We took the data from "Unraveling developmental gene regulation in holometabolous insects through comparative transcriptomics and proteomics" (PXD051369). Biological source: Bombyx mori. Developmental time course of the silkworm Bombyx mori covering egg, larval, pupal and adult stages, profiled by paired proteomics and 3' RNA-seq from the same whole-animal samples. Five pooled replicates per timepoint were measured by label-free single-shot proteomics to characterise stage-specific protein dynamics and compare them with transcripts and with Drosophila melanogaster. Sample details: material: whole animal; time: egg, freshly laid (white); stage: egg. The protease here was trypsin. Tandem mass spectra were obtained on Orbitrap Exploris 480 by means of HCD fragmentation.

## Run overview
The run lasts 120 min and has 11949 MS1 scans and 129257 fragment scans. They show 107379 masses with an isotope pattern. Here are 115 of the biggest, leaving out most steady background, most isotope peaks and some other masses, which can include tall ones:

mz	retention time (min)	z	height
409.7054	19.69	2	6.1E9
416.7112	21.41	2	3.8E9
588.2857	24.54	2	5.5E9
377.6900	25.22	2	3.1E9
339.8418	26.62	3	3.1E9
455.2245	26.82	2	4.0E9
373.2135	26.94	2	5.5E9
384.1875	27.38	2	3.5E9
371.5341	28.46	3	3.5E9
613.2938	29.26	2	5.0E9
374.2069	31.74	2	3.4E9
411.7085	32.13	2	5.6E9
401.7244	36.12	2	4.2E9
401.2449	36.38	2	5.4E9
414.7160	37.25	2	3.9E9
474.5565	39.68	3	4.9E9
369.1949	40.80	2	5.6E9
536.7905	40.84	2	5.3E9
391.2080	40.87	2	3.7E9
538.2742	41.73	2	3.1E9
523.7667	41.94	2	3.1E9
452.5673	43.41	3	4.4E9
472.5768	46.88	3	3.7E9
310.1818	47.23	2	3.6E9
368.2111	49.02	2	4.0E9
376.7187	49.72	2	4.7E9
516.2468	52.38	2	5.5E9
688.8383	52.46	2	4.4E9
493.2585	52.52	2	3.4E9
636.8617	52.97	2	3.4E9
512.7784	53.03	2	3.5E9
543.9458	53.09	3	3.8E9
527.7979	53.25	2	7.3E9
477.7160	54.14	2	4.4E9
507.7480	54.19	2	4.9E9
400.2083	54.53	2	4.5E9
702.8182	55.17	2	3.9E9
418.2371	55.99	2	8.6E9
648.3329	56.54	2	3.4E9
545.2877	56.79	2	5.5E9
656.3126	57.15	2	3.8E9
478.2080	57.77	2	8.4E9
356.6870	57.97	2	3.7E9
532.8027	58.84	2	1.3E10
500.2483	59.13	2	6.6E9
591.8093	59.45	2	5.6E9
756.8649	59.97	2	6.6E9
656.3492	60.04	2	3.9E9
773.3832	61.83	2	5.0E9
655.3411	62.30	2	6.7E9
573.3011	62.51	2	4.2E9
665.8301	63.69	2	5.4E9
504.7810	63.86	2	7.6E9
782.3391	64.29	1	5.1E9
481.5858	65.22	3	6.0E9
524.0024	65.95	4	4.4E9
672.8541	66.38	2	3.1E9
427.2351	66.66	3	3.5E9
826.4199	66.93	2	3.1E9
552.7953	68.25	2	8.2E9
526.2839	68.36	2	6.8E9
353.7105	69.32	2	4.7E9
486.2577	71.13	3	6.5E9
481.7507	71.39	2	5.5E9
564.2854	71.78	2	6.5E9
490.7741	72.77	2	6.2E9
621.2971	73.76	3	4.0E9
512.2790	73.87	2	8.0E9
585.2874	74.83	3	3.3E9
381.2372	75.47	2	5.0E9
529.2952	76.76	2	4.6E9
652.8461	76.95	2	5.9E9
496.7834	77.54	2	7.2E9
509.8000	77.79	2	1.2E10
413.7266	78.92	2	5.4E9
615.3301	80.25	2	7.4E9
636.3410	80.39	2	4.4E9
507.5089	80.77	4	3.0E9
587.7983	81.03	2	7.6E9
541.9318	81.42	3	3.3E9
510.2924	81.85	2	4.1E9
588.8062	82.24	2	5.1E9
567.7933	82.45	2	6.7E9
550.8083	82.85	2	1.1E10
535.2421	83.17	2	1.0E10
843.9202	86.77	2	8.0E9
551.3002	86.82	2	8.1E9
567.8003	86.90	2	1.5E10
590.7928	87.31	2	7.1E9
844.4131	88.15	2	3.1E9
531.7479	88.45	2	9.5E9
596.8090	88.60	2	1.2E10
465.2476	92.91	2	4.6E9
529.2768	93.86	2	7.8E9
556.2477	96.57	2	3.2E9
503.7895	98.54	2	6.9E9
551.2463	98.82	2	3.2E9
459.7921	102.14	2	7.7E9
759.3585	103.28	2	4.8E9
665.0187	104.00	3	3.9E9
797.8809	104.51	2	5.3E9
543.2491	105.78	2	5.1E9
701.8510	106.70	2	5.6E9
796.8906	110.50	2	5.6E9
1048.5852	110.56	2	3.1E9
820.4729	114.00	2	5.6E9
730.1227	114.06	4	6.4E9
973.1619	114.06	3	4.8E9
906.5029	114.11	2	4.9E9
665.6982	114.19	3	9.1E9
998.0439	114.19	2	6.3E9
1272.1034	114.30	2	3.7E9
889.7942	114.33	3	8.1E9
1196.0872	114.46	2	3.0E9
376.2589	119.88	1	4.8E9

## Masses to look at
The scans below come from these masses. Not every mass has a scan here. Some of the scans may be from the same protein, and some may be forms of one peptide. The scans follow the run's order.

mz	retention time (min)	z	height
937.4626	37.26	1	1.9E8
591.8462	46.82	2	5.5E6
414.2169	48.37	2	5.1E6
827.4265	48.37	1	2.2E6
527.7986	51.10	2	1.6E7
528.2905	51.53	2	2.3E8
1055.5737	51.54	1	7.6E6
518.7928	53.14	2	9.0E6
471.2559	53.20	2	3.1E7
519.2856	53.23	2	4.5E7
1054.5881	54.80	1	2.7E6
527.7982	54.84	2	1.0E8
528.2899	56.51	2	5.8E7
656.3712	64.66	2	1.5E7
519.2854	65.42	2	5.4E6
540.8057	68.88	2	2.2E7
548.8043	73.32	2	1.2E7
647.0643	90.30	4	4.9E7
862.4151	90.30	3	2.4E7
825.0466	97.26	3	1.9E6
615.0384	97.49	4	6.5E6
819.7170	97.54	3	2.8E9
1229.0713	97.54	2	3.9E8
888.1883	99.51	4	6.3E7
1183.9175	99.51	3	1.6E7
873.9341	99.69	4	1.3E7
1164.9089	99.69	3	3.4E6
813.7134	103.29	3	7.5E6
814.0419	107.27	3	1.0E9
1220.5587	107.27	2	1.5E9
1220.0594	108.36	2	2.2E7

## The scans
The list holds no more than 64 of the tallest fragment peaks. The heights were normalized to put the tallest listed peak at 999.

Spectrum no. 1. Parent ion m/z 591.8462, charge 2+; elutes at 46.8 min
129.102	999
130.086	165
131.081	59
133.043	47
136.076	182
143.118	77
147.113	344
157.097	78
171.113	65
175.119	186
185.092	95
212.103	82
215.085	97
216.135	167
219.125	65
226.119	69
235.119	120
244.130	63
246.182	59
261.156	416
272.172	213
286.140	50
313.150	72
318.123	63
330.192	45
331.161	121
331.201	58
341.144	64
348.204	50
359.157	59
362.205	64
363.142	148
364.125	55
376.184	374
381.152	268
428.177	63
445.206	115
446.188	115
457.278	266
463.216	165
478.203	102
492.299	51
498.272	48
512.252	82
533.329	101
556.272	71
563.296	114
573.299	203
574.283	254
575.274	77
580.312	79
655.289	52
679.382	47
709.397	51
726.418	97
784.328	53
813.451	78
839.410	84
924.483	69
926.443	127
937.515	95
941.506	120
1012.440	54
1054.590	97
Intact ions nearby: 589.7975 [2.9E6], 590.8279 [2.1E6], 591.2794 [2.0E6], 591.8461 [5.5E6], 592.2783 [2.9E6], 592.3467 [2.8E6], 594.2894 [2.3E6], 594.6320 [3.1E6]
Peptide matches:
* KLQENLPNVK	0.99
Source protein: Egg-specific protein (693022, Q17219)
Peaks accounted for: 147.113 = y1+, 246.182 = y2+, 457.278 = y4+, 813.451 = y7+, 941.506 = y8+, 1054.590 = y9+, 726.418 = b6+, 937.515 = b8+, 129.102 = y1-H2O+, 130.086 = y1-NH3+, 924.483 = y8-NH3+

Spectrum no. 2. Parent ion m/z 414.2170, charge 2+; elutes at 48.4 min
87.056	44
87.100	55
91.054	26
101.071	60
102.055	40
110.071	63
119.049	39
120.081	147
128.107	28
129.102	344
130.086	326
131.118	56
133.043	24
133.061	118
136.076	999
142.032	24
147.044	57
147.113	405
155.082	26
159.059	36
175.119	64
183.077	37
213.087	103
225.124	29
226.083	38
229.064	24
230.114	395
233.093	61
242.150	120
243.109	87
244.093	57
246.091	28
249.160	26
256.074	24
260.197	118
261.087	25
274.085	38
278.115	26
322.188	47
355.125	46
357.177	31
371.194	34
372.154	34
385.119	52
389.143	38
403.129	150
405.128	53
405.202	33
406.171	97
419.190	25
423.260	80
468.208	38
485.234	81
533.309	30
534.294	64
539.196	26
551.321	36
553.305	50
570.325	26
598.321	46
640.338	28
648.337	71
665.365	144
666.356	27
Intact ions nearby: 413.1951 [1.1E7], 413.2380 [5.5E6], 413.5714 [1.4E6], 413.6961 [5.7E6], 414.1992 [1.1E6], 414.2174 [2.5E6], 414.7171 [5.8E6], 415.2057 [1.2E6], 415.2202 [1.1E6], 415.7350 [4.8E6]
Peptide matches:
* LQENLPN	0.95
Source protein: Egg-specific protein (693022, Q17219)
Peaks accounted for: 133.061 = y1+, 230.114 = y2+, 242.150 = b2+, 371.194 = b3+, 485.234 = b4+, 598.321 = b5+, 213.087 = y2-NH3+, 225.124 = b2-NH3+, 468.208 = b4-NH3+, 570.325 = a5+, 87.056 = N immonium, 101.071 = Q immonium, 102.055 = E immonium

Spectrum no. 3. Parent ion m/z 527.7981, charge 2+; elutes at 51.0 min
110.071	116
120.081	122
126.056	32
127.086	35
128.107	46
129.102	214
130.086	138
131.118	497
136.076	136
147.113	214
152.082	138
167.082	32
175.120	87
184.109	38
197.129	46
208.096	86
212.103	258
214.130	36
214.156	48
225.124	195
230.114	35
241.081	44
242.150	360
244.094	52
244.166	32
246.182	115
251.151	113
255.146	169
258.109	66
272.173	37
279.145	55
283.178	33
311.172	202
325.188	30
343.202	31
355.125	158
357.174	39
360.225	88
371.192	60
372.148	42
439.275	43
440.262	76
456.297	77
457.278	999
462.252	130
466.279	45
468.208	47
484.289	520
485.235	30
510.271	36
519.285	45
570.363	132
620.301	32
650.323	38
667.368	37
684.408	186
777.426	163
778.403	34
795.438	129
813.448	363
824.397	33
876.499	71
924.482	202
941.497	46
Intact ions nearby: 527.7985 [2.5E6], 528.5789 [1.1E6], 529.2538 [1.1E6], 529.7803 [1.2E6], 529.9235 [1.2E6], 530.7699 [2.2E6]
Against scan 1, the neutral mass is about 128.10 Da lighter. Recurring here: that scan's y1+, y2+, y4+ and y7+.
Peptide matches:
* LQENLPNVK	0.99
Source protein: Egg-specific protein (693022, Q17219)
Peaks accounted for: 147.113 = y1+, 246.182 = y2+, 360.225 = y3+, 457.278 = y4+, 570.363 = y5+, 684.408 = y6+, 813.448 = y7+, 242.150 = b2+, 371.192 = b3+, 485.235 = b4+, 129.102 = y1-H2O+, 130.086 = y1-NH3+, 795.438 = y7-H2O+, 924.482 = y8-NH3+, 462.252 = y8-H2O++, 225.124 = b2-NH3+, 468.208 = b4-NH3+, 214.156 = a2+, 343.202 = a3+, 519.285 = precursor-NH3++, 184.109 = int. PN-CO, 212.103 = int. PN, 230.114 = int. QE-CO, 244.094 = int. EN, 258.109 = int. QE, 311.172 = int. PNV, 325.188 = int. NLP, 357.174 = int. ENL

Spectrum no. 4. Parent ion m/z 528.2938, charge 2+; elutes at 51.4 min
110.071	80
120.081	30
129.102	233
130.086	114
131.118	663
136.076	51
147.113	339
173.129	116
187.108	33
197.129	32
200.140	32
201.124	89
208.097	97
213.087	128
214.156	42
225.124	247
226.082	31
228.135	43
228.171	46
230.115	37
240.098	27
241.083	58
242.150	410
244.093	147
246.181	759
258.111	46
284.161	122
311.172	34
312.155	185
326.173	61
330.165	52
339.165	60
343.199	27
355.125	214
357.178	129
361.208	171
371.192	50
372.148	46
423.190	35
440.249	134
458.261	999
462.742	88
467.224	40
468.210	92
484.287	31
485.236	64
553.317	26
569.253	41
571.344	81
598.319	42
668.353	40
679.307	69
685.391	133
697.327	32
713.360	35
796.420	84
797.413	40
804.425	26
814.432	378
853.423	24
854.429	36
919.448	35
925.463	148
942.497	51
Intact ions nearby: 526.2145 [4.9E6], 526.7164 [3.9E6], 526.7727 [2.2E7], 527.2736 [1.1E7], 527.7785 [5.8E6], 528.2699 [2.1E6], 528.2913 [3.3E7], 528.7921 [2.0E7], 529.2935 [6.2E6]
Against scan 3, this peptide measures about 0.99 Da heavier. Recurring here: that scan's b2+, b3+, b4+, y1+ and y2+. Moved by the same mass: scan 3's y3+ to 361.208, y4+ to 458.261, y5+ to 571.344, y6+ to 685.391, y7+ to 814.432.
Peptide matches:
* LQENLPN(+0.98)VK	0.90
Source protein: Egg-specific protein (693022, Q17219)
Peaks accounted for: 147.113 = y1+, 246.181 = y2+, 361.208 = y3+, 458.261 = y4+, 571.344 = y5+, 685.391 = y6+, 343.199 = y6++, 814.432 = y7+, 942.497 = y8+, 242.150 = b2+, 371.192 = b3+, 485.236 = b4+, 598.319 = b5+, 129.102 = y1-H2O+, 130.086 = y1-NH3+, 228.171 = y2-H2O+, 440.249 = y4-H2O+, 796.420 = y7-H2O+, 925.463 = y8-NH3+, 462.742 = y8-H2O++, 225.124 = b2-NH3+, 467.224 = b4-H2O+, 468.210 = b4-NH3+, 214.156 = a2+, 200.140 = int. NL-CO, 213.087 = int. PN(+0.98), 226.082 = int. EN-H2O, 228.135 = int. NL, 230.115 = int. QE-CO, 240.098 = int. QE-H2O, 244.093 = int. EN, 258.111 = int. QE, 312.155 = int. PN(+0.98)V, 326.173 = int. LPN(+0.98), 339.165 = int. ENL-H2O, 357.178 = int. ENL

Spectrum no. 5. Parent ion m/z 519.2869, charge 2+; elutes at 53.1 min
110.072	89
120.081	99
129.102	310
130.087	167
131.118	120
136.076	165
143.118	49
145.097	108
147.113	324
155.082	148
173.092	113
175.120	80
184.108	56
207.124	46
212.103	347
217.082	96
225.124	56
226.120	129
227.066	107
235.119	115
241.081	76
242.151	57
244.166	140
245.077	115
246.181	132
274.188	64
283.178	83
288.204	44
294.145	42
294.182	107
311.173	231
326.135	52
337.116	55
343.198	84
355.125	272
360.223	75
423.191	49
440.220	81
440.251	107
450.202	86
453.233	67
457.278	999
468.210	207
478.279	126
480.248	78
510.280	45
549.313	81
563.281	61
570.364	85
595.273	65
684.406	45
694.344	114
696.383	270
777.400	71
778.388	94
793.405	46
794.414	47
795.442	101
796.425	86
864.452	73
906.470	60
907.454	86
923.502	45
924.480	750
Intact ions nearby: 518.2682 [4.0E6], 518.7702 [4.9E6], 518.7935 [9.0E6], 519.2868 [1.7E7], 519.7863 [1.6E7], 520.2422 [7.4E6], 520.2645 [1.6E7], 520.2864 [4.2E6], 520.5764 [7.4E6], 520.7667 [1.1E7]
Relative to scan 3, this peptide measures about 17.02 Da lighter. The peaks in common include scan 3's y1+, y2+, y3+, y4+, y5+ and y6+. Shifted by that mass: scan 3's b2+ to 225.124, b4+ to 468.210.
Peptide matches:
* LQ(-17.03)ENLPNVK	0.50
* LQEN(-17.03)LPNVK	0.15
The fragments leave the site open.
Source protein: Egg-specific protein (693022, Q17219), if the peptide is right
Peaks accounted for (top candidate): 147.113 = y1+, 246.181 = y2+, 360.223 = y3+, 457.278 = y4+, 570.364 = y5+, 684.406 = y6+, 924.480 = y8+, 225.124 = b2+, 468.210 = b4+, 129.102 = y1-H2O+, 130.087 = y1-NH3+, 343.198 = y3-NH3+, 440.251 = y4-NH3+, 795.442 = y7-H2O+, 796.425 = y7-NH3+, 906.470 = y8-H2O+, 907.454 = y8-NH3+, 450.202 = b4-H2O+, 563.281 = b5-H2O+, 510.280 = precursor-H2O++, 184.108 = int. PN-CO, 212.103 = int. PN, 241.081 = int. Q(-17.03)E, 311.173 = int. PNV, 337.116 = int. Q(-17.03)EN-H2O, 355.125 = int. Q(-17.03)EN

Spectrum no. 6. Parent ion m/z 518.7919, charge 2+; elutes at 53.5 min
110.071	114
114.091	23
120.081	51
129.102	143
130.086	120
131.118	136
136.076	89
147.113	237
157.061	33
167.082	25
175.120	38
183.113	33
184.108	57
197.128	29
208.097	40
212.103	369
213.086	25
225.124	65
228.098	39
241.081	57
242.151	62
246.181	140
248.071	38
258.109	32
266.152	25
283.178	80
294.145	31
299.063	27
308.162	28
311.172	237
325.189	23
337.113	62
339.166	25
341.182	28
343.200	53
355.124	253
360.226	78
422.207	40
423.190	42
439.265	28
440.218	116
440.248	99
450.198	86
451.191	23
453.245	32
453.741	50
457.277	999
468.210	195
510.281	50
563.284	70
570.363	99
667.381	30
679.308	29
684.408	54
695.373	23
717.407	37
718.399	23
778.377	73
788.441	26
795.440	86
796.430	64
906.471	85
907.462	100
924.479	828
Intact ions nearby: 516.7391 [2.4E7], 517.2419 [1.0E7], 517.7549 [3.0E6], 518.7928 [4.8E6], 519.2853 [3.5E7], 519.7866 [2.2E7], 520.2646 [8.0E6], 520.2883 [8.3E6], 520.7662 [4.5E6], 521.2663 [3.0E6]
Against scan 3, this peptide measures about 18.01 Da lighter. Recurring here: scan 3's b2+, y1+, y2+, y3+, y4+, y5+ and y6+. Shifted by that mass: scan 3's y7+ to 795.440.
Peptide matches:
* LQE(-18.01)NLPNVK	0.90
Source protein: Egg-specific protein (693022, Q17219)
Peaks accounted for: 147.113 = y1+, 246.181 = y2+, 360.226 = y3+, 457.277 = y4+, 570.363 = y5+, 684.408 = y6+, 795.440 = y7+, 242.151 = b2+, 129.102 = y1-H2O+, 130.086 = y1-NH3+, 343.200 = y3-NH3+, 439.265 = y4-H2O+, 440.248 = y4-NH3+, 667.381 = y6-NH3+, 906.471 = y8-NH3+, 453.245 = y8-H2O++, 453.741 = y8-NH3++, 225.124 = b2-NH3+, 450.198 = b4-NH3+, 563.284 = b5-NH3+, 325.189 = a3+, 510.281 = precursor-NH3++, 311.172 = int. PNV, 339.166 = int. E(-18.01)NL

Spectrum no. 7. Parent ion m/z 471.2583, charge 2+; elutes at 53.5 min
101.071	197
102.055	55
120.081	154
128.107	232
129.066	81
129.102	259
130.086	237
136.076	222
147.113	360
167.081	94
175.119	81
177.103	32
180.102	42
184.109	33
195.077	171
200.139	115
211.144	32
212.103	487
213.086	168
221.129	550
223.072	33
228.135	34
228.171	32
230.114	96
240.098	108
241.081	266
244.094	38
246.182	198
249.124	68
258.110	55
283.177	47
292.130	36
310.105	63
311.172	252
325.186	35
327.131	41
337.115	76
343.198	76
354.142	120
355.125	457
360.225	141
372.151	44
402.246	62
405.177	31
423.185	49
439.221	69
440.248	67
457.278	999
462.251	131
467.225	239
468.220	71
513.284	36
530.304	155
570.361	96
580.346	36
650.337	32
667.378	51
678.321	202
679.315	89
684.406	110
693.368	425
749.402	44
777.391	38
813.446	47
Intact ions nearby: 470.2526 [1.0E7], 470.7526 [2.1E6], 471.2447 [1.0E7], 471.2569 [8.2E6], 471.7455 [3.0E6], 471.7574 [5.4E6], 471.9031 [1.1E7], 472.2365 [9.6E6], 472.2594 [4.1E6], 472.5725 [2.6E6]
Against scan 3, the neutral mass is about 113.08 Da lighter. The peaks in common include that scan's y1+, y2+, y3+, y4+, y5+, y6+ and y7+. Moved by the same mass: that scan's b3+ to 258.110 (b2+ here), b4+ to 372.151 (b3+ here).
Peptide matches:
* QENLPNVK	0.99
Source protein: Egg-specific protein (693022, Q17219)
Peaks accounted for: 147.113 = y1+, 246.182 = y2+, 360.225 = y3+, 457.278 = y4+, 570.361 = y5+, 684.406 = y6+, 813.446 = y7+, 258.110 = b2+, 372.151 = b3+, 129.102 = y1-H2O+, 130.086 = y1-NH3+, 228.171 = y2-H2O+, 343.198 = y3-NH3+, 440.248 = y4-NH3+, 667.378 = y6-NH3+, 240.098 = b2-H2O+, 241.081 = b2-NH3+, 354.142 = b3-H2O+, 355.125 = b3-NH3+, 467.225 = b4-H2O+, 678.321 = b6-H2O+, 777.391 = b7-H2O+, 101.071 = a1+, 230.114 = a2+, 462.251 = precursor-H2O++, 184.109 = int. PN-CO, 200.139 = int. NL-CO, 211.144 = int. LP, 212.103 = int. PN, 228.135 = int. NL, 244.094 = int. EN, 311.172 = int. PNV, 325.186 = int. NLP, 102.055 = E immonium

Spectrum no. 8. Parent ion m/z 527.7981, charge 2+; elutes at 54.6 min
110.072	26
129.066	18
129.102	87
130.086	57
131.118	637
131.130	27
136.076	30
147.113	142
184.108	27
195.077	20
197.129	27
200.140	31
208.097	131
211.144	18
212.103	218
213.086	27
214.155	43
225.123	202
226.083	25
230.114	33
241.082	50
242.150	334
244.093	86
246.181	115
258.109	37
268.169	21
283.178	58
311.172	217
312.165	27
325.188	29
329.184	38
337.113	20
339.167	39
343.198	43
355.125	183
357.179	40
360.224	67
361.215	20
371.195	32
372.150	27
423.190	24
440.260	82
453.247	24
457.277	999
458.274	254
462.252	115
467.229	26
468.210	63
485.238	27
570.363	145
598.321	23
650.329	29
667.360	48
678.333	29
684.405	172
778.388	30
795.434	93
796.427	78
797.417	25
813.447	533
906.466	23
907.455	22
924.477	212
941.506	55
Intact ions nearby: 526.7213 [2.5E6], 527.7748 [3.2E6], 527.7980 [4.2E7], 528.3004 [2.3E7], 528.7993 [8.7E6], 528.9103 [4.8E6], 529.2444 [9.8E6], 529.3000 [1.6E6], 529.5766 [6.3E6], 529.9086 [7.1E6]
The same precursor as scan 3, but 4 min later. Recurring here: that scan's b4+, y1+, y2+, y3+, y4+, y5+, y6+ and y7+.
Peptide matches:
* LQENLPNVK	0.99
Source protein: Egg-specific protein (693022, Q17219)
Peaks accounted for: 147.113 = y1+, 246.181 = y2+, 360.224 = y3+, 457.277 = y4+, 570.363 = y5+, 684.405 = y6+, 813.447 = y7+, 941.506 = y8+, 242.150 = b2+, 371.195 = b3+, 485.238 = b4+, 598.321 = b5+, 129.102 = y1-H2O+, 130.086 = y1-NH3+, 795.434 = y7-H2O+, 796.427 = y7-NH3+, 924.477 = y8-NH3+, 462.252 = y8-H2O++, 225.123 = b2-NH3+, 467.229 = b4-H2O+, 468.210 = b4-NH3+, 214.155 = a2+, 343.198 = a3+, 184.108 = int. PN-CO, 211.144 = int. LP, 212.103 = int. PN, 226.083 = int. EN-H2O, 230.114 = int. QE-CO, 244.093 = int. EN, 258.109 = int. QE, 311.172 = int. PNV, 325.188 = int. NLP, 339.167 = int. ENL-H2O, 357.179 = int. ENL, 372.150 = int. QEN

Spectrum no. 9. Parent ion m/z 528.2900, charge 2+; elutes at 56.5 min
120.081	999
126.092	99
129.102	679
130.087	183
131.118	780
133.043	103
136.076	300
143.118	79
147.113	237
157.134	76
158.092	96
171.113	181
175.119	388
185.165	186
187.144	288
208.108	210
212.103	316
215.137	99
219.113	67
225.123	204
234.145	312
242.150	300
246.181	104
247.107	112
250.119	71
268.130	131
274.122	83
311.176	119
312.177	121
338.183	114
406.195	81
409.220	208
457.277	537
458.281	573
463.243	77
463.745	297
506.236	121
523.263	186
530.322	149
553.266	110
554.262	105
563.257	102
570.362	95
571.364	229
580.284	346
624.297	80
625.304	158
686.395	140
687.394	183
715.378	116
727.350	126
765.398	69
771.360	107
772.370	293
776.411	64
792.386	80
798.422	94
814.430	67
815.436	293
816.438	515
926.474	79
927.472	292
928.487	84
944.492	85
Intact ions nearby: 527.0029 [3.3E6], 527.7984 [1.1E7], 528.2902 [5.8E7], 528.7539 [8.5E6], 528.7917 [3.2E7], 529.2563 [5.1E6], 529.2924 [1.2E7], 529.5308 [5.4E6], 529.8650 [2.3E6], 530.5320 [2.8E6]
The same precursor as scan 4, but 5 min later. A modification may sit on another residue here, which would move the fragments between the two sites. The peaks in common include scan 4's b2+, y1+, y2+ and y7+.
Peptide matches:
* LQEN(+0.98)LPNVK	0.80
Source protein: Egg-specific protein (693022, Q17219), if the peptide is right
Peaks accounted for: 147.113 = y1+, 246.181 = y2+, 457.277 = y4+, 570.362 = y5+, 814.430 = y7+, 242.150 = b2+, 129.102 = y1-H2O+, 130.087 = y1-NH3+, 225.123 = b2-NH3+, 792.386 = b7-H2O+

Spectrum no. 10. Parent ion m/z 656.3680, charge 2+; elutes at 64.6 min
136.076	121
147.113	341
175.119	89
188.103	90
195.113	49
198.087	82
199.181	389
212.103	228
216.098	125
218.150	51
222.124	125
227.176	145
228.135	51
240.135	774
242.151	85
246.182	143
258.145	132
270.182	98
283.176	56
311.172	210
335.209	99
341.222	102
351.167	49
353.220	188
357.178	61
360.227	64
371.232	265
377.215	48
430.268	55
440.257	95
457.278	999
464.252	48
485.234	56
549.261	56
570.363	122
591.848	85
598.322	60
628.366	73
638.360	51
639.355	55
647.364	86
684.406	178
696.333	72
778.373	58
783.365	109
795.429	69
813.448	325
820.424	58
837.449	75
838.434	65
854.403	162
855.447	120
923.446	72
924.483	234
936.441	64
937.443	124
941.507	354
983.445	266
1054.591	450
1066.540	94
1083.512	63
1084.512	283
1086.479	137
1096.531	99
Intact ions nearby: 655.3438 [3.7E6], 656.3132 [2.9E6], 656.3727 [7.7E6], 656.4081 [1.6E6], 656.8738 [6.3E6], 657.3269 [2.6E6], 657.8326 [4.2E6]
Relative to scan 1, the neutral mass is about 129.04 Da heavier. Shared peaks include scan 1's y1+, y2+, y4+, y7+, y8+ and y9+.
Peptide matches:
* EKLQENLPNVK	0.99
Source protein: Egg-specific protein (693022, Q17219)
Peaks accounted for: 147.113 = y1+, 246.182 = y2+, 360.227 = y3+, 457.278 = y4+, 570.363 = y5+, 684.406 = y6+, 813.448 = y7+, 941.507 = y8+, 1054.591 = y9+, 591.848 = y10++, 258.145 = b2+, 371.232 = b3+, 924.483 = y8-NH3+, 240.135 = b2-H2O+, 353.220 = b3-H2O+, 837.449 = b7-H2O+, 838.434 = b7-NH3+, 647.364 = precursor-H2O++, 212.103 = int. PN, 228.135 = int. NL, 242.151 = int. LQ, 311.172 = int. PNV, 357.178 = int. ENL, 485.234 = int. LQEN

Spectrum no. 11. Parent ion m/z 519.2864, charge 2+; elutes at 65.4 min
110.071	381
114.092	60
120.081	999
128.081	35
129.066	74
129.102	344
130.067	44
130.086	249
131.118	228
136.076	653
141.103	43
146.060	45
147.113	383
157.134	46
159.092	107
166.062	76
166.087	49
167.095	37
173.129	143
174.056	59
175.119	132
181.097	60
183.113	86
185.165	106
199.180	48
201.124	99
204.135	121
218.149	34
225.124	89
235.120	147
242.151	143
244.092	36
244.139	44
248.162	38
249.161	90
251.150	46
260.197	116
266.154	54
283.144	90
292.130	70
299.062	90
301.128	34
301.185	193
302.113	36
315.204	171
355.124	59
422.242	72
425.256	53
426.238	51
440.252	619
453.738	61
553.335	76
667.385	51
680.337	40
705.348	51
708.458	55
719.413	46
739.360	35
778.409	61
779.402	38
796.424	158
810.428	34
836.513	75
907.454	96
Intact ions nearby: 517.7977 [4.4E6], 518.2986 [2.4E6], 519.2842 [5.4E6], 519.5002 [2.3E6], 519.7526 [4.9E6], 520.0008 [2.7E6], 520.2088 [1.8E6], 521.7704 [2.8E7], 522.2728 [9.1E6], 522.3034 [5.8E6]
Compared with scan 3, the neutral mass is about 17.02 Da lighter. Shared peaks include that scan's b2+ and y1+. Shifted by that mass: that scan's y4+ to 440.252, y5+ to 553.335, y6+ to 667.385, y7+ to 796.424.
Peptide matches:
* LQENLPN(-17.03)VK	0.70
Source protein: Egg-specific protein (693022, Q17219), if the peptide is right
Peaks accounted for: 147.113 = y1+, 440.252 = y4+, 553.335 = y5+, 667.385 = y6+, 796.424 = y7+, 242.151 = b2+, 129.102 = y1-H2O+, 130.086 = y1-NH3+, 422.242 = y4-H2O+, 778.409 = y7-H2O+, 779.402 = y7-NH3+, 907.454 = y8-NH3+, 453.738 = y8-H2O++, 225.124 = b2-NH3+

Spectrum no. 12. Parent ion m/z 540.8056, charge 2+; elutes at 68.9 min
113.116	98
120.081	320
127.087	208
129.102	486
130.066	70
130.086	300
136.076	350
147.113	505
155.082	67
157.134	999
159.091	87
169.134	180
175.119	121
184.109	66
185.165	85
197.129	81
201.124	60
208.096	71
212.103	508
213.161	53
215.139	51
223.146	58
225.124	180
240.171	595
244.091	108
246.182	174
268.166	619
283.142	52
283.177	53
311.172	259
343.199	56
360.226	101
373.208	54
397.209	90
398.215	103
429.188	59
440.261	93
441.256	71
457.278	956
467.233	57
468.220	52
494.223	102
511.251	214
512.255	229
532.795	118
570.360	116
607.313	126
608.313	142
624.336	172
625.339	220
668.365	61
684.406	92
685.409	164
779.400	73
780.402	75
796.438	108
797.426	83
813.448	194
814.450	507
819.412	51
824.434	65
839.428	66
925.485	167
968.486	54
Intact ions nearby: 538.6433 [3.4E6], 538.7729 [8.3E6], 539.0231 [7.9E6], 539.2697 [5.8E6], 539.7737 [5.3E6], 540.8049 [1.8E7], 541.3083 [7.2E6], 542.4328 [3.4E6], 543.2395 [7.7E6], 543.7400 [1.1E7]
Against scan 3, this peptide measures about 26.02 Da heavier. Recurring here: that scan's y1+, y2+, y3+, y4+, y5+, y6+ and y7+. Moved by the same mass: scan 3's b2+ to 268.166, b3+ to 397.209, b4+ to 511.251.
Peptide matches:
* (+26.02)-LQENLPNVK	0.90
Source protein: Egg-specific protein (693022, Q17219)
Peaks accounted for: 147.113 = y1+, 246.182 = y2+, 360.226 = y3+, 457.278 = y4+, 570.360 = y5+, 684.406 = y6+, 813.448 = y7+, 268.166 = b2+, 397.209 = b3+, 511.251 = b4+, 624.336 = b5+, 129.102 = y1-H2O+, 130.086 = y1-NH3+, 343.199 = y3-NH3+, 494.223 = b4-NH3+, 607.313 = b5-NH3+, 240.171 = a2+, 311.172 = int. PNV

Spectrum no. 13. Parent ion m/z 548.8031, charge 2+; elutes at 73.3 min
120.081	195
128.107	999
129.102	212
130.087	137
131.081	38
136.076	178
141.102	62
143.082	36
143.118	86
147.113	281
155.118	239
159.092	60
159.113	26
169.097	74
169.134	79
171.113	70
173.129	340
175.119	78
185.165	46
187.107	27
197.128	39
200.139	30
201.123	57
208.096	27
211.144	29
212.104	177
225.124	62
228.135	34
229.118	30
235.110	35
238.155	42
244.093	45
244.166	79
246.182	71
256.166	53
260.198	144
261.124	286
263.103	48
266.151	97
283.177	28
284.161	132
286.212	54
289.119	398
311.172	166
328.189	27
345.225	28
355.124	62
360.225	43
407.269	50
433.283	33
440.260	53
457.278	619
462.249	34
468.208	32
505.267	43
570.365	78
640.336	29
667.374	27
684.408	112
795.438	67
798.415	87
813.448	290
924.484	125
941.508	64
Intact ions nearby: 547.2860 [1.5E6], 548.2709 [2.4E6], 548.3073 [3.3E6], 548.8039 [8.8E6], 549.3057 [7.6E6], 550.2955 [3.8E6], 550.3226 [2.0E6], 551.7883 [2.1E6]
Against scan 3, this peptide measures about 42.01 Da heavier. The peaks in common include that scan's y1+, y2+, y3+, y4+, y5+, y6+ and y7+. Moved by the same mass: scan 3's b2+ to 284.161.
Peptide matches:
* (+42.01)-LQENLPNVK	0.90
Source protein: Egg-specific protein (693022, Q17219)
Peaks accounted for: 147.113 = y1+, 246.182 = y2+, 360.225 = y3+, 457.278 = y4+, 570.365 = y5+, 684.408 = y6+, 813.448 = y7+, 941.508 = y8+, 284.161 = b2+, 640.336 = b5+, 129.102 = y1-H2O+, 130.087 = y1-NH3+, 667.374 = y6-NH3+, 795.438 = y7-H2O+, 924.484 = y8-NH3+, 462.249 = y8-H2O++, 266.151 = b2-H2O+, 128.107 = a1+, 256.166 = a2+, 200.139 = int. NL-CO, 211.144 = int. LP, 212.104 = int. PN, 228.135 = int. NL, 244.093 = int. EN, 311.172 = int. PNV

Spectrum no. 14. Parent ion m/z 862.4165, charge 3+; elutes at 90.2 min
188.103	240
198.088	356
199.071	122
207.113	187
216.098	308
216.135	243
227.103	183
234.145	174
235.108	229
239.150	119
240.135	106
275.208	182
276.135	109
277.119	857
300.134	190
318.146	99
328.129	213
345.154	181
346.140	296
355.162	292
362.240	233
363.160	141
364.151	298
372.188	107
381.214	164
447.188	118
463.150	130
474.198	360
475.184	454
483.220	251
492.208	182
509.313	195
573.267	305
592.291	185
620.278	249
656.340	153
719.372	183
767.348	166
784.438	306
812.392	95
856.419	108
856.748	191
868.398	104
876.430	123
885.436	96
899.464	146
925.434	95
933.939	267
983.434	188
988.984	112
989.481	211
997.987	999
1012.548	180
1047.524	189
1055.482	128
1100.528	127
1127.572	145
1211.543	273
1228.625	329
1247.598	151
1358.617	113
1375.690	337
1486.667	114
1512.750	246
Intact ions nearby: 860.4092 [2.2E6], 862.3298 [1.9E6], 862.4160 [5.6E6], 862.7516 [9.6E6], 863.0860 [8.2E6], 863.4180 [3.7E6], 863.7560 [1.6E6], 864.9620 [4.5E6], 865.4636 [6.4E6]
Peptide matches:
* QSFEVPEQQHFTDLDFQFSKK	0.99
Source protein: Egg-specific protein (693022, Q17219)
Peaks accounted for: 275.208 = y2+, 362.240 = y3+, 509.313 = y4+, 784.438 = y6+, 899.464 = y7+, 1012.548 = y8+, 1127.572 = y9+, 1228.625 = y10+, 1375.690 = y11+, 1512.750 = y12+, 997.987 = y16++, 1047.524 = y17++, 216.098 = b2+, 492.208 = b4+, 812.392 = y13-NH3++, 876.430 = y14-NH3++, 988.984 = y16-H2O++, 989.481 = y16-NH3++, 198.088 = b2-H2O+, 199.071 = b2-NH3+, 345.154 = b3-H2O+, 346.140 = b3-NH3+, 474.198 = b4-H2O+, 475.184 = b4-NH3+, 573.267 = b5-H2O+, 1055.482 = b9-H2O+, 188.103 = a2+, 856.419 = precursor-H2O+++, 856.748 = precursor-NH3+++, 207.113 = int. SF-CO, 216.135 = int. SK, 227.103 = int. PE, 235.108 = int. SF, 276.135 = int. FQ, 277.119 = int. FE, 355.162 = int. PEQ, 364.151 = int. SFE, 483.220 = int. PEQQ, 620.278 = int. PEQQH, 767.348 = int. PEQQHF

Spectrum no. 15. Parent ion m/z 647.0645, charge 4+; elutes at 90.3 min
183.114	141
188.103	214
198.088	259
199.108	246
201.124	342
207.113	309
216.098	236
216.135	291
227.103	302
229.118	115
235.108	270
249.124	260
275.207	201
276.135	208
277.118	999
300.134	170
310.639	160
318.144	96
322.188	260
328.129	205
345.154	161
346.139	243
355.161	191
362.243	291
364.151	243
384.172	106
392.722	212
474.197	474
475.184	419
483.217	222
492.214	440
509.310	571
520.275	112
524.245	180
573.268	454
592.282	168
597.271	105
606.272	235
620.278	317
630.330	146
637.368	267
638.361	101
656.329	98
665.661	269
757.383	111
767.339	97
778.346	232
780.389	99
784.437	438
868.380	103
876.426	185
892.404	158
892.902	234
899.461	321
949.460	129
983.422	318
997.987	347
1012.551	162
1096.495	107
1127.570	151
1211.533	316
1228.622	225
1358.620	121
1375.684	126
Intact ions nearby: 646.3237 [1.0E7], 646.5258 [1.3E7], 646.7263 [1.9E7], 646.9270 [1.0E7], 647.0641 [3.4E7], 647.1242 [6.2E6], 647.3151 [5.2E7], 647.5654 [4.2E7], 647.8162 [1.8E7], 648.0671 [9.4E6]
The same neutral mass as scan 14, at another charge and at about the same time. Shared peaks include that scan's y4+, y6+, y7+, y8+, y9+, y10+, y11+ and y16++.
Peptide matches:
* QSFEVPEQQHFTDLDFQFSKK	0.99
Source protein: Egg-specific protein (693022, Q17219)
Peaks accounted for: 275.207 = y2+, 362.243 = y3+, 509.310 = y4+, 637.368 = y5+, 784.437 = y6+, 392.722 = y6++, 899.461 = y7+, 1012.551 = y8+, 1127.570 = y9+, 1228.622 = y10+, 1375.684 = y11+, 949.460 = y15++, 997.987 = y16++, 665.661 = y16+++, 216.098 = b2+, 492.214 = b4+, 876.426 = y14-NH3++, 198.088 = b2-H2O+, 345.154 = b3-H2O+, 346.139 = b3-NH3+, 474.197 = b4-H2O+, 475.184 = b4-NH3+, 573.268 = b5-H2O+, 597.271 = b10-NH3++, 778.346 = b13-H2O++, 892.404 = b15-H2O++, 892.902 = b15-NH3++, 188.103 = a2+, 199.108 = int. PE-CO, 201.124 = int. EV-CO, 207.113 = int. SF-CO, 216.135 = int. SK, 227.103 = int. PE, 229.118 = int. EV, 235.108 = int. SF, 249.124 = int. FT, 276.135 = int. FQ, 277.118 = int. FE, 355.161 = int. PEQ, 364.151 = int. SFE, 620.278 = int. PEQQH

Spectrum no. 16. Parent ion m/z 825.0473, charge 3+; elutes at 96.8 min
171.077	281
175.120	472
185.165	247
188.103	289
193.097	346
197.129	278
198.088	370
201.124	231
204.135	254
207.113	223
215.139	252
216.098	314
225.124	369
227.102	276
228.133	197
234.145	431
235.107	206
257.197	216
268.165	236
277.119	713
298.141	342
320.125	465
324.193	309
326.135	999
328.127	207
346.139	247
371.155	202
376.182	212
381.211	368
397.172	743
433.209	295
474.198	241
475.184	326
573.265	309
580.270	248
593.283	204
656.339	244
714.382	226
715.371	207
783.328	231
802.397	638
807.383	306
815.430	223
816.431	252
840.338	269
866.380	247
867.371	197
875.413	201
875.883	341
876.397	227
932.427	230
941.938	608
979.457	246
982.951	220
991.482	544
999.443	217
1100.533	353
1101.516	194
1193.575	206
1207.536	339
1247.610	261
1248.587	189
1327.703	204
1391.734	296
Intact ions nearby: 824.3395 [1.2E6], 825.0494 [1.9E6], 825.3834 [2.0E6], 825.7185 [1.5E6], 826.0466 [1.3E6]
Peptide matches:
* QSFEVPEQQH(+15.99)FTDLDFQFSK	0.30
* QSFEVP(+15.99)EQQHFTDLDFQFSK	0.10
The fragments leave the site open.
Source protein: Egg-specific protein (693022, Q17219), if the peptide is right
Peaks accounted for (top candidate): 234.145 = y2+, 381.211 = y3+, 656.339 = y5+, 1100.533 = y9+, 1247.610 = y10+, 941.938 = y15++, 991.482 = y16++, 216.098 = b2+, 982.951 = b16++, 198.088 = b2-H2O+, 346.139 = b3-NH3+, 474.198 = b4-H2O+, 475.184 = b4-NH3+, 573.265 = b5-H2O+, 188.103 = a2+

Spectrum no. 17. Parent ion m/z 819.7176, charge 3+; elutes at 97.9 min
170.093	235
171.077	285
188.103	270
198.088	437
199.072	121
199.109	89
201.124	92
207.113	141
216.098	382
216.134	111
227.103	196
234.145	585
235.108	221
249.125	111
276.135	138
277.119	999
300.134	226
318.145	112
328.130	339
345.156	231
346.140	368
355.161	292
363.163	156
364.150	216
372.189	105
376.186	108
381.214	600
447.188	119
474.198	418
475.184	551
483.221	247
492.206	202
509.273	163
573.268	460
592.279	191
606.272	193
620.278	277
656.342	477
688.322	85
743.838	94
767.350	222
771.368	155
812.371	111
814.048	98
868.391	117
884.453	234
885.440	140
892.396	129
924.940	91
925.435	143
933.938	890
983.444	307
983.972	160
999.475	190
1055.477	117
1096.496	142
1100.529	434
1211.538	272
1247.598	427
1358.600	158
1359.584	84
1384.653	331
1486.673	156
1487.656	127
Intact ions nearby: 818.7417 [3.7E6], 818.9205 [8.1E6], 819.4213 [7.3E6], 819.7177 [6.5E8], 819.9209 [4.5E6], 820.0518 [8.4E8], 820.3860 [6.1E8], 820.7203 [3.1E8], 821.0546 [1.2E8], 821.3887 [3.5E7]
Against scan 14, the neutral mass is about 128.10 Da lighter. Recurring here: scan 14's b2+ and b4+. Shifted by that mass: that scan's y3+ to 234.145 (y2+ here), y4+ to 381.214 (y3+ here), y6+ to 656.342 (y5+ here), y7+ to 771.368 (y6+ here), y8+ to 884.453 (y7+ here).
Peptide matches:
* QSFEVPEQQHFTDLDFQFSK	0.99
Source protein: Egg-specific protein (693022, Q17219)
Peaks accounted for: 234.145 = y2+, 381.214 = y3+, 509.273 = y4+, 656.342 = y5+, 771.368 = y6+, 884.453 = y7+, 999.475 = y8+, 1100.529 = y9+, 1247.598 = y10+, 1384.653 = y11+, 933.938 = y15++, 216.098 = b2+, 363.163 = b3+, 492.206 = b4+, 216.134 = y2-H2O+, 812.371 = y13-NH3++, 924.940 = y15-H2O++, 198.088 = b2-H2O+, 199.072 = b2-NH3+, 345.156 = b3-H2O+, 346.140 = b3-NH3+, 474.198 = b4-H2O+, 475.184 = b4-NH3+, 573.268 = b5-H2O+, 1055.477 = b9-H2O+, 892.396 = b15-H2O++, 188.103 = a2+, 814.048 = precursor-NH3+++, 199.109 = int. PE-CO, 207.113 = int. SF-CO, 227.103 = int. PE, 235.108 = int. SF, 249.125 = int. FT, 276.135 = int. FQ, 277.119 = int. FE, 355.161 = int. PEQ, 364.150 = int. SFE, 376.186 = int. FEV, 483.221 = int. PEQQ, 620.278 = int. PEQQH, 767.350 = int. PEQQHF, 925.435 = y15-H2O++ 13C

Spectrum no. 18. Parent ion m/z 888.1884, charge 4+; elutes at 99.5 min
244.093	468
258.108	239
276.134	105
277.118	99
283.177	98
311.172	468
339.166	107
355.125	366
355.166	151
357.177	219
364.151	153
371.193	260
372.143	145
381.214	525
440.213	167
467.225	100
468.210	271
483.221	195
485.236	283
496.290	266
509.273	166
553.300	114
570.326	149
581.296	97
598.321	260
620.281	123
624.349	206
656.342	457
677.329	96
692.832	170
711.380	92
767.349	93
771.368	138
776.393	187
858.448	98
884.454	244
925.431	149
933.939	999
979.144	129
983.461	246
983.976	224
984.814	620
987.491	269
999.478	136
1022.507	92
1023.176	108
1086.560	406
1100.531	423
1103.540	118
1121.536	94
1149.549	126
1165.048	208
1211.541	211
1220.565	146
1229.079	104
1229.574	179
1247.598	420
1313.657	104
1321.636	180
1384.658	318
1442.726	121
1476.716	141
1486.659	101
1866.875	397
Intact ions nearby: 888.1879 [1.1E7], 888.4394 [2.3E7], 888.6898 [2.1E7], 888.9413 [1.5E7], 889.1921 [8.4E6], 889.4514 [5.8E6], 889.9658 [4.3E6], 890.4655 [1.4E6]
Against scan 17, the neutral mass is about 1092.59 Da heavier. Recurring here: that scan's y5+, y6+, y7+, y8+, y9+, y10+, y11+ and y15++.
Peptide matches:
* LQENLPNVK(+57.02)QSFEVPEQQHFTDLDFQFSK	0.90
Source protein: Egg-specific protein (693022, Q17219)
Peaks accounted for: 381.214 = y3+, 509.273 = y4+, 656.342 = y5+, 771.368 = y6+, 884.454 = y7+, 999.478 = y8+, 1100.531 = y9+, 1247.598 = y10+, 1384.658 = y11+, 692.832 = y11++, 1866.875 = y15+, 933.939 = y15++, 1121.536 = y18++, 1165.048 = y19++, 1229.079 = y20++, 1321.636 = y21++, 1476.716 = y24++, 984.814 = y24+++, 1022.507 = y25+++, 1103.540 = y27+++, 371.193 = b3+, 485.236 = b4+, 598.321 = b5+, 925.431 = y15-NH3++, 1220.565 = y20-NH3++, 467.225 = b4-H2O+, 468.210 = b4-NH3+, 581.296 = b5-NH3+, 570.326 = a5+, 244.093 = int. EN, 258.108 = int. QE, 276.134 = int. FQ, 277.118 = int. FE, 311.172 = int. PNV, 339.166 = int. ENL-H2O, 357.177 = int. ENL, 364.151 = int. SFE, 483.221 = int. PEQQ, 496.290 = int. PNVK(+57.02), 620.281 = int. PEQQH, 624.349 = int. PNVK(+57.02)Q, 711.380 = int. PNVK(+57.02)QS, 767.349 = int. PEQQHF, 1229.574 = y20++ 13C

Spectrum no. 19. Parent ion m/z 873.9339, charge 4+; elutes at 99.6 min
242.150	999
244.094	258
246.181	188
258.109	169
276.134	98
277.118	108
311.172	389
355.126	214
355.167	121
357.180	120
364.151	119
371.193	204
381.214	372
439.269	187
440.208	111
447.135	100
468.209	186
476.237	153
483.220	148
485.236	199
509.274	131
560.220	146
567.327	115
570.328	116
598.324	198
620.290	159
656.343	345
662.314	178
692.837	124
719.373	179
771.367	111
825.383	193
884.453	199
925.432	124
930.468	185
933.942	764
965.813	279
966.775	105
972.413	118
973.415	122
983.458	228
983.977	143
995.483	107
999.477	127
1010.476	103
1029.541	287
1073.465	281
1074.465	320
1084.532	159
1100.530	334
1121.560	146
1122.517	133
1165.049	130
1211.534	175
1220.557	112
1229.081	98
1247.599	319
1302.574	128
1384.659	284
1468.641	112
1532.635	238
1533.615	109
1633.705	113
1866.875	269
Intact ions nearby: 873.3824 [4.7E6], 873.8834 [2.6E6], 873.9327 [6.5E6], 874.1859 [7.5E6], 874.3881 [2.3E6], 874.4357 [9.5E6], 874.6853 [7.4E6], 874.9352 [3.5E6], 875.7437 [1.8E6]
Against scan 18, the neutral mass is about 57.02 Da lighter. Shared peaks include scan 18's y9+, y10+, y11+, y11++, y15+, y15++, y19++ and y20++. Shifted by that mass, divided by the ion's charge: scan 18's y24+++ to 965.813, y27+++ to 1084.532.
Peptide matches:
* LQENLPNVKQSFEVPEQQHFTDLDFQFSK	0.99
Source protein: Egg-specific protein (693022, Q17219)
Peaks accounted for: 381.214 = y3+, 509.274 = y4+, 656.343 = y5+, 771.367 = y6+, 884.453 = y7+, 999.477 = y8+, 1100.530 = y9+, 1247.599 = y10+, 1384.659 = y11+, 692.837 = y11++, 1866.875 = y15+, 933.942 = y15++, 1165.049 = y19++, 1229.081 = y20++, 965.813 = y24+++, 1084.532 = y27+++, 242.150 = b2+, 371.193 = b3+, 485.236 = b4+, 598.324 = b5+, 995.483 = b25+++, 925.432 = y15-NH3++, 1220.557 = y20-NH3++, 468.209 = b4-NH3+, 570.328 = a5+, 244.094 = int. EN, 258.109 = int. QE, 276.134 = int. FQ, 277.118 = int. FE, 311.172 = int. PNV, 357.180 = int. ENL, 364.151 = int. SFE, 439.269 = int. PNVK, 483.220 = int. PEQQ, 567.327 = int. PNVKQ
Probable second peptide in the scan: ITDDDLTM(+15.99)YWDDVK [z=2] - 246.181 = y2+, 476.237 = y4+, 560.220 = b5+, 662.314 = y5+, 825.383 = y6+, 972.413 = y7+, 1073.465 = y8+

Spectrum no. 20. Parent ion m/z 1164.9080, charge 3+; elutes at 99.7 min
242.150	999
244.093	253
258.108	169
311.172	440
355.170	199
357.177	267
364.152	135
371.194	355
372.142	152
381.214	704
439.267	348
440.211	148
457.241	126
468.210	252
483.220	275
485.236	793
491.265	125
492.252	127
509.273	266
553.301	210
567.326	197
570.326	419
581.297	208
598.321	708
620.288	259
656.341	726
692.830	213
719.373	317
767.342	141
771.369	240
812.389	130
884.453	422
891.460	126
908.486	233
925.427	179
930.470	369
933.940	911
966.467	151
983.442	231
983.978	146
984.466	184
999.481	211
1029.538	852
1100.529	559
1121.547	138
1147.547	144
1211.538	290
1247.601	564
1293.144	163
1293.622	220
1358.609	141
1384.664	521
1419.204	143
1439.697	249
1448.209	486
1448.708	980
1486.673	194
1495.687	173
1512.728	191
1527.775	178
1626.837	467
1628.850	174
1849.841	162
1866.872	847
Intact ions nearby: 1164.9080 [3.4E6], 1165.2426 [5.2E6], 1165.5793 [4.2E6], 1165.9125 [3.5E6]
Same neutral mass as scan 19, in a different charge state and at about the same time. Shared peaks include scan 19's y7+, y8+, y9+, y10+, y11+, y11++, y15+ and y15++.
Peptide matches:
* LQENLPNVKQSFEVPEQQHFTDLDFQFSK	0.99
Source protein: Egg-specific protein (693022, Q17219)
Peaks accounted for: 381.214 = y3+, 509.273 = y4+, 656.341 = y5+, 771.369 = y6+, 884.453 = y7+, 999.481 = y8+, 1100.529 = y9+, 1247.601 = y10+, 1384.664 = y11+, 692.830 = y11++, 1512.728 = y12+, 1866.872 = y15+, 933.940 = y15++, 1448.209 = y24++, 242.150 = b2+, 371.194 = b3+, 485.236 = b4+, 598.321 = b5+, 908.486 = b8+, 1527.775 = b13+, 1419.204 = b24++, 491.265 = y4-H2O+, 1495.687 = y12-NH3+, 1849.841 = y15-NH3+, 925.427 = y15-NH3++, 1439.697 = y24-NH3++, 468.210 = b4-NH3+, 581.297 = b5-NH3+, 891.460 = b8-NH3+, 457.241 = a4+, 570.326 = a5+, 244.093 = int. EN, 258.108 = int. QE, 311.172 = int. PNV, 357.177 = int. ENL, 364.152 = int. SFE, 439.267 = int. PNVK, 483.220 = int. PEQQ, 567.326 = int. PNVKQ, 1448.708 = y24++ 13C

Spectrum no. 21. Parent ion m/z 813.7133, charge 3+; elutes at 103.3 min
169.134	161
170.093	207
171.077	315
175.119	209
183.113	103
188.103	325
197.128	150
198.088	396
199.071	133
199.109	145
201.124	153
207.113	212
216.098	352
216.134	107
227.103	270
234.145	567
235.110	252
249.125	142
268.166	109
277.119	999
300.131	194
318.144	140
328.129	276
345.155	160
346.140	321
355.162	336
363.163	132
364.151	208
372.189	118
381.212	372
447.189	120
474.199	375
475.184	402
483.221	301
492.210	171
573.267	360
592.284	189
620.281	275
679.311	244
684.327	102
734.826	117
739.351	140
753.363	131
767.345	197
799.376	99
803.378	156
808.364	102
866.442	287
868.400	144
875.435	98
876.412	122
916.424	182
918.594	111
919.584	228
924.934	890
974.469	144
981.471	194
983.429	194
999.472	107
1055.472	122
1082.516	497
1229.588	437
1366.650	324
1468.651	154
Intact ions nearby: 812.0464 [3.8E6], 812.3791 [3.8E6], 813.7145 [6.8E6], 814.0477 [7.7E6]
Compared with scan 17, the neutral mass is about 18.01 Da lighter. Recurring here: that scan's b2+, b3+, b4+, y2+ and y3+. Shifted by that mass: scan 17's y6+ to 753.363, y7+ to 866.442, y8+ to 981.471, y9+ to 1082.516, y10+ to 1229.588.
Peptide matches:
* QSFEVPEQQHFTDLD(-18.01)FQFSK	0.85
Source protein: Egg-specific protein (693022, Q17219)
Peaks accounted for: 234.145 = y2+, 381.212 = y3+, 753.363 = y6+, 866.442 = y7+, 981.471 = y8+, 1082.516 = y9+, 1229.588 = y10+, 1366.650 = y11+, 876.412 = y14++, 924.934 = y15++, 974.469 = y16++, 216.098 = b2+, 363.163 = b3+, 492.210 = b4+, 679.311 = b11++, 216.134 = y2-H2O+, 739.351 = y12-NH3++, 803.378 = y13-NH3++, 916.424 = y15-NH3++, 198.088 = b2-H2O+, 199.071 = b2-NH3+, 345.155 = b3-H2O+, 346.140 = b3-NH3+, 474.199 = b4-H2O+, 475.184 = b4-NH3+, 573.267 = b5-H2O+, 1055.472 = b9-H2O+, 188.103 = a2+, 169.134 = int. VP-CO, 197.128 = int. VP, 199.109 = int. PE-CO, 207.113 = int. SF-CO, 227.103 = int. PE, 235.110 = int. SF, 249.125 = int. FT, 277.119 = int. FE, 355.162 = int. PEQ, 364.151 = int. SFE, 483.221 = int. PEQQ, 620.281 = int. PEQQH, 767.345 = int. PEQQHF

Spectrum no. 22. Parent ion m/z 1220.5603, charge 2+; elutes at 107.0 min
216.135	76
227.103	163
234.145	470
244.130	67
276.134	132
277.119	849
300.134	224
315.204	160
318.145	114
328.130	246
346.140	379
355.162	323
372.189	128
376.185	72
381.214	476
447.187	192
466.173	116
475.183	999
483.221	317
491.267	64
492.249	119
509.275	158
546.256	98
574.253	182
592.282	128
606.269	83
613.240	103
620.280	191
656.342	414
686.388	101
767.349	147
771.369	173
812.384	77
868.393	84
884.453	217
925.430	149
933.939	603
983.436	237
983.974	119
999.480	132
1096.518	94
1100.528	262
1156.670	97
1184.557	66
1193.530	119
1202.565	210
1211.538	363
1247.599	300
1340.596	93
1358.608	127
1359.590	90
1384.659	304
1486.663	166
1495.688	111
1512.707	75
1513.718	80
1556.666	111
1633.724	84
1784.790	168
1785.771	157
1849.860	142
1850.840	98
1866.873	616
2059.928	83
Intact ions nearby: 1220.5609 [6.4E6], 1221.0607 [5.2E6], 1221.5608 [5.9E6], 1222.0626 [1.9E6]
Compared with scan 17, this peptide measures about 17.02 Da lighter. The peaks in common include scan 17's y5+, y6+, y7+, y8+, y9+, y10+, y11+ and y15++. Shifted by that mass: scan 17's b3+ to 346.140, b4+ to 475.183.
Peptide matches:
* (-17.03)-QSFEVPEQQHFTDLDFQFSK	0.99
Source protein: Egg-specific protein (693022, Q17219)
Peaks accounted for: 234.145 = y2+, 381.214 = y3+, 509.275 = y4+, 656.342 = y5+, 771.369 = y6+, 884.453 = y7+, 999.480 = y8+, 1100.528 = y9+, 1247.599 = y10+, 1384.659 = y11+, 1512.707 = y12+, 1866.873 = y15+, 933.939 = y15++, 346.140 = b3+, 475.183 = b4+, 574.253 = b5+, 1193.530 = b10+, 1340.596 = b11+, 1556.666 = b13+, 1784.790 = b15+, 216.135 = y2-H2O+, 491.267 = y4-H2O+, 492.249 = y4-NH3+, 1495.688 = y12-NH3+, 812.384 = y13-NH3++, 1849.860 = y15-NH3+, 925.430 = y15-NH3++, 328.130 = b3-H2O+, 318.145 = a3+, 447.187 = a4+, 546.256 = a5+, 227.103 = int. PE, 276.134 = int. FQ, 277.119 = int. FE, 355.162 = int. PEQ, 376.185 = int. FEV, 483.221 = int. PEQQ, 620.280 = int. PEQQH, 767.349 = int. PEQQHF, 1513.718 = y12+ 13C

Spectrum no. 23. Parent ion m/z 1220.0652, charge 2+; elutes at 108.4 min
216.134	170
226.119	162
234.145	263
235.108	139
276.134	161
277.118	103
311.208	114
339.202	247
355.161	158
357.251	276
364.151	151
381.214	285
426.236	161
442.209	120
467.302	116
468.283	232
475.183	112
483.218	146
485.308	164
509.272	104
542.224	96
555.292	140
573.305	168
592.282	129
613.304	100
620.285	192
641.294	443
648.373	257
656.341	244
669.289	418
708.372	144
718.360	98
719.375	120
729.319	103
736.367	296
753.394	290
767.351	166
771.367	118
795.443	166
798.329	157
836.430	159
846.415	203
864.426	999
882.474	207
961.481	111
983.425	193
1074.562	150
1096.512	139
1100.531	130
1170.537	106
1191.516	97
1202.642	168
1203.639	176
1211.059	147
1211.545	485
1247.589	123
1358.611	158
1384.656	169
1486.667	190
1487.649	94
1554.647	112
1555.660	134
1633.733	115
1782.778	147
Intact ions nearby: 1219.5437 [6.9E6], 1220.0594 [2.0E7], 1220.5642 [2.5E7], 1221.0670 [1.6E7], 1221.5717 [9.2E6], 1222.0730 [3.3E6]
Peptide matches:
* QSFEVPE(-18.01)QQHFTDLDFQFSK	0.35
Source protein: Egg-specific protein (693022, Q17219), if the peptide is right
Peaks accounted for: 234.145 = y2+, 381.214 = y3+, 509.272 = y4+, 656.341 = y5+, 771.367 = y6+, 1100.531 = y9+, 1247.589 = y10+, 1384.656 = y11+, 216.134 = y2-H2O+, 475.183 = b4-NH3+, 1211.059 = precursor-H2O++, 1211.545 = precursor-NH3++, 364.151 = int. SFE

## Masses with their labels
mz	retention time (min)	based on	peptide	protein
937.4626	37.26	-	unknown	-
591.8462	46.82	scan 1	KLQENLPNVK	Egg-specific protein (Q17219)
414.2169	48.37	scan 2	LQENLPN	Egg-specific protein (Q17219)
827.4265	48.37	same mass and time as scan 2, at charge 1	LQENLPN	Egg-specific protein (Q17219)
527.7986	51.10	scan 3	LQENLPNVK	Egg-specific protein (Q17219)
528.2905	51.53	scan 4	LQENLPN(+0.98)VK	Egg-specific protein (Q17219)
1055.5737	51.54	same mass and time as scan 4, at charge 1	LQENLPN(+0.98)VK	Egg-specific protein (Q17219)
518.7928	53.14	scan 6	LQE(-18.01)NLPNVK	Egg-specific protein (Q17219)
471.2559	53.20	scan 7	QENLPNVK	Egg-specific protein (Q17219)
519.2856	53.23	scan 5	LQ(-17.03)ENLPNVK (uncertain)	Egg-specific protein (Q17219), if the peptide is right
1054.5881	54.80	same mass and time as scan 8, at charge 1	LQENLPNVK	Egg-specific protein (Q17219)
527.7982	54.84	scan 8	LQENLPNVK	Egg-specific protein (Q17219)
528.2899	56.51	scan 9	LQEN(+0.98)LPNVK (uncertain)	Egg-specific protein (Q17219), if the peptide is right
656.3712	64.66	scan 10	EKLQENLPNVK	Egg-specific protein (Q17219)
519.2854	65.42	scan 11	LQENLPN(-17.03)VK (uncertain)	Egg-specific protein (Q17219), if the peptide is right
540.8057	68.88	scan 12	(+26.02)-LQENLPNVK	Egg-specific protein (Q17219)
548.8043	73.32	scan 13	(+42.01)-LQENLPNVK	Egg-specific protein (Q17219)
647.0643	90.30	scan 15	QSFEVPEQQHFTDLDFQFSKK	Egg-specific protein (Q17219)
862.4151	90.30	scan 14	QSFEVPEQQHFTDLDFQFSKK	Egg-specific protein (Q17219)
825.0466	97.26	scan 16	QSFEVPEQQH(+15.99)FTDLDFQFSK (only a guess)	Egg-specific protein (Q17219), if the peptide is right
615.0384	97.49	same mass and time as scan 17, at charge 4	QSFEVPEQQHFTDLDFQFSK	Egg-specific protein (Q17219)
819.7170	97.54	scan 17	QSFEVPEQQHFTDLDFQFSK	Egg-specific protein (Q17219)
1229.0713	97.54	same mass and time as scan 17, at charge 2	QSFEVPEQQHFTDLDFQFSK	Egg-specific protein (Q17219)
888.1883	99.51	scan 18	LQENLPNVK(+57.02)QSFEVPEQQHFTDLDFQFSK	Egg-specific protein (Q17219)
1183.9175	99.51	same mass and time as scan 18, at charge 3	LQENLPNVK(+57.02)QSFEVPEQQHFTDLDFQFSK	Egg-specific protein (Q17219)
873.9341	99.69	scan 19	LQENLPNVKQSFEVPEQQHFTDLDFQFSK	Egg-specific protein (Q17219)
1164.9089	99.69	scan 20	LQENLPNVKQSFEVPEQQHFTDLDFQFSK	Egg-specific protein (Q17219)
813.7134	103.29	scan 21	QSFEVPEQQHFTDLD(-18.01)FQFSK	Egg-specific protein (Q17219)
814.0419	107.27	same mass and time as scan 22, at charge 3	(-17.03)-QSFEVPEQQHFTDLDFQFSK	Egg-specific protein (Q17219)
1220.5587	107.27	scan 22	(-17.03)-QSFEVPEQQHFTDLDFQFSK	Egg-specific protein (Q17219)
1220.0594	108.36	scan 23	QSFEVPE(-18.01)QQHFTDLDFQFSK (only a guess)	Egg-specific protein (Q17219), if the peptide is right

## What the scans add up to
- Scans 1, 2, 3, 4, 6, 7, 8, 10, 12, 13, 14, 15, 17, 18, 19, 20, 21 and 22: 8 peptides of Egg-specific protein (693022, Q17219). These scans cover residues 511-542 of its 559 residues. Scans 5, 9, 11, 16 and 23 may belong here too.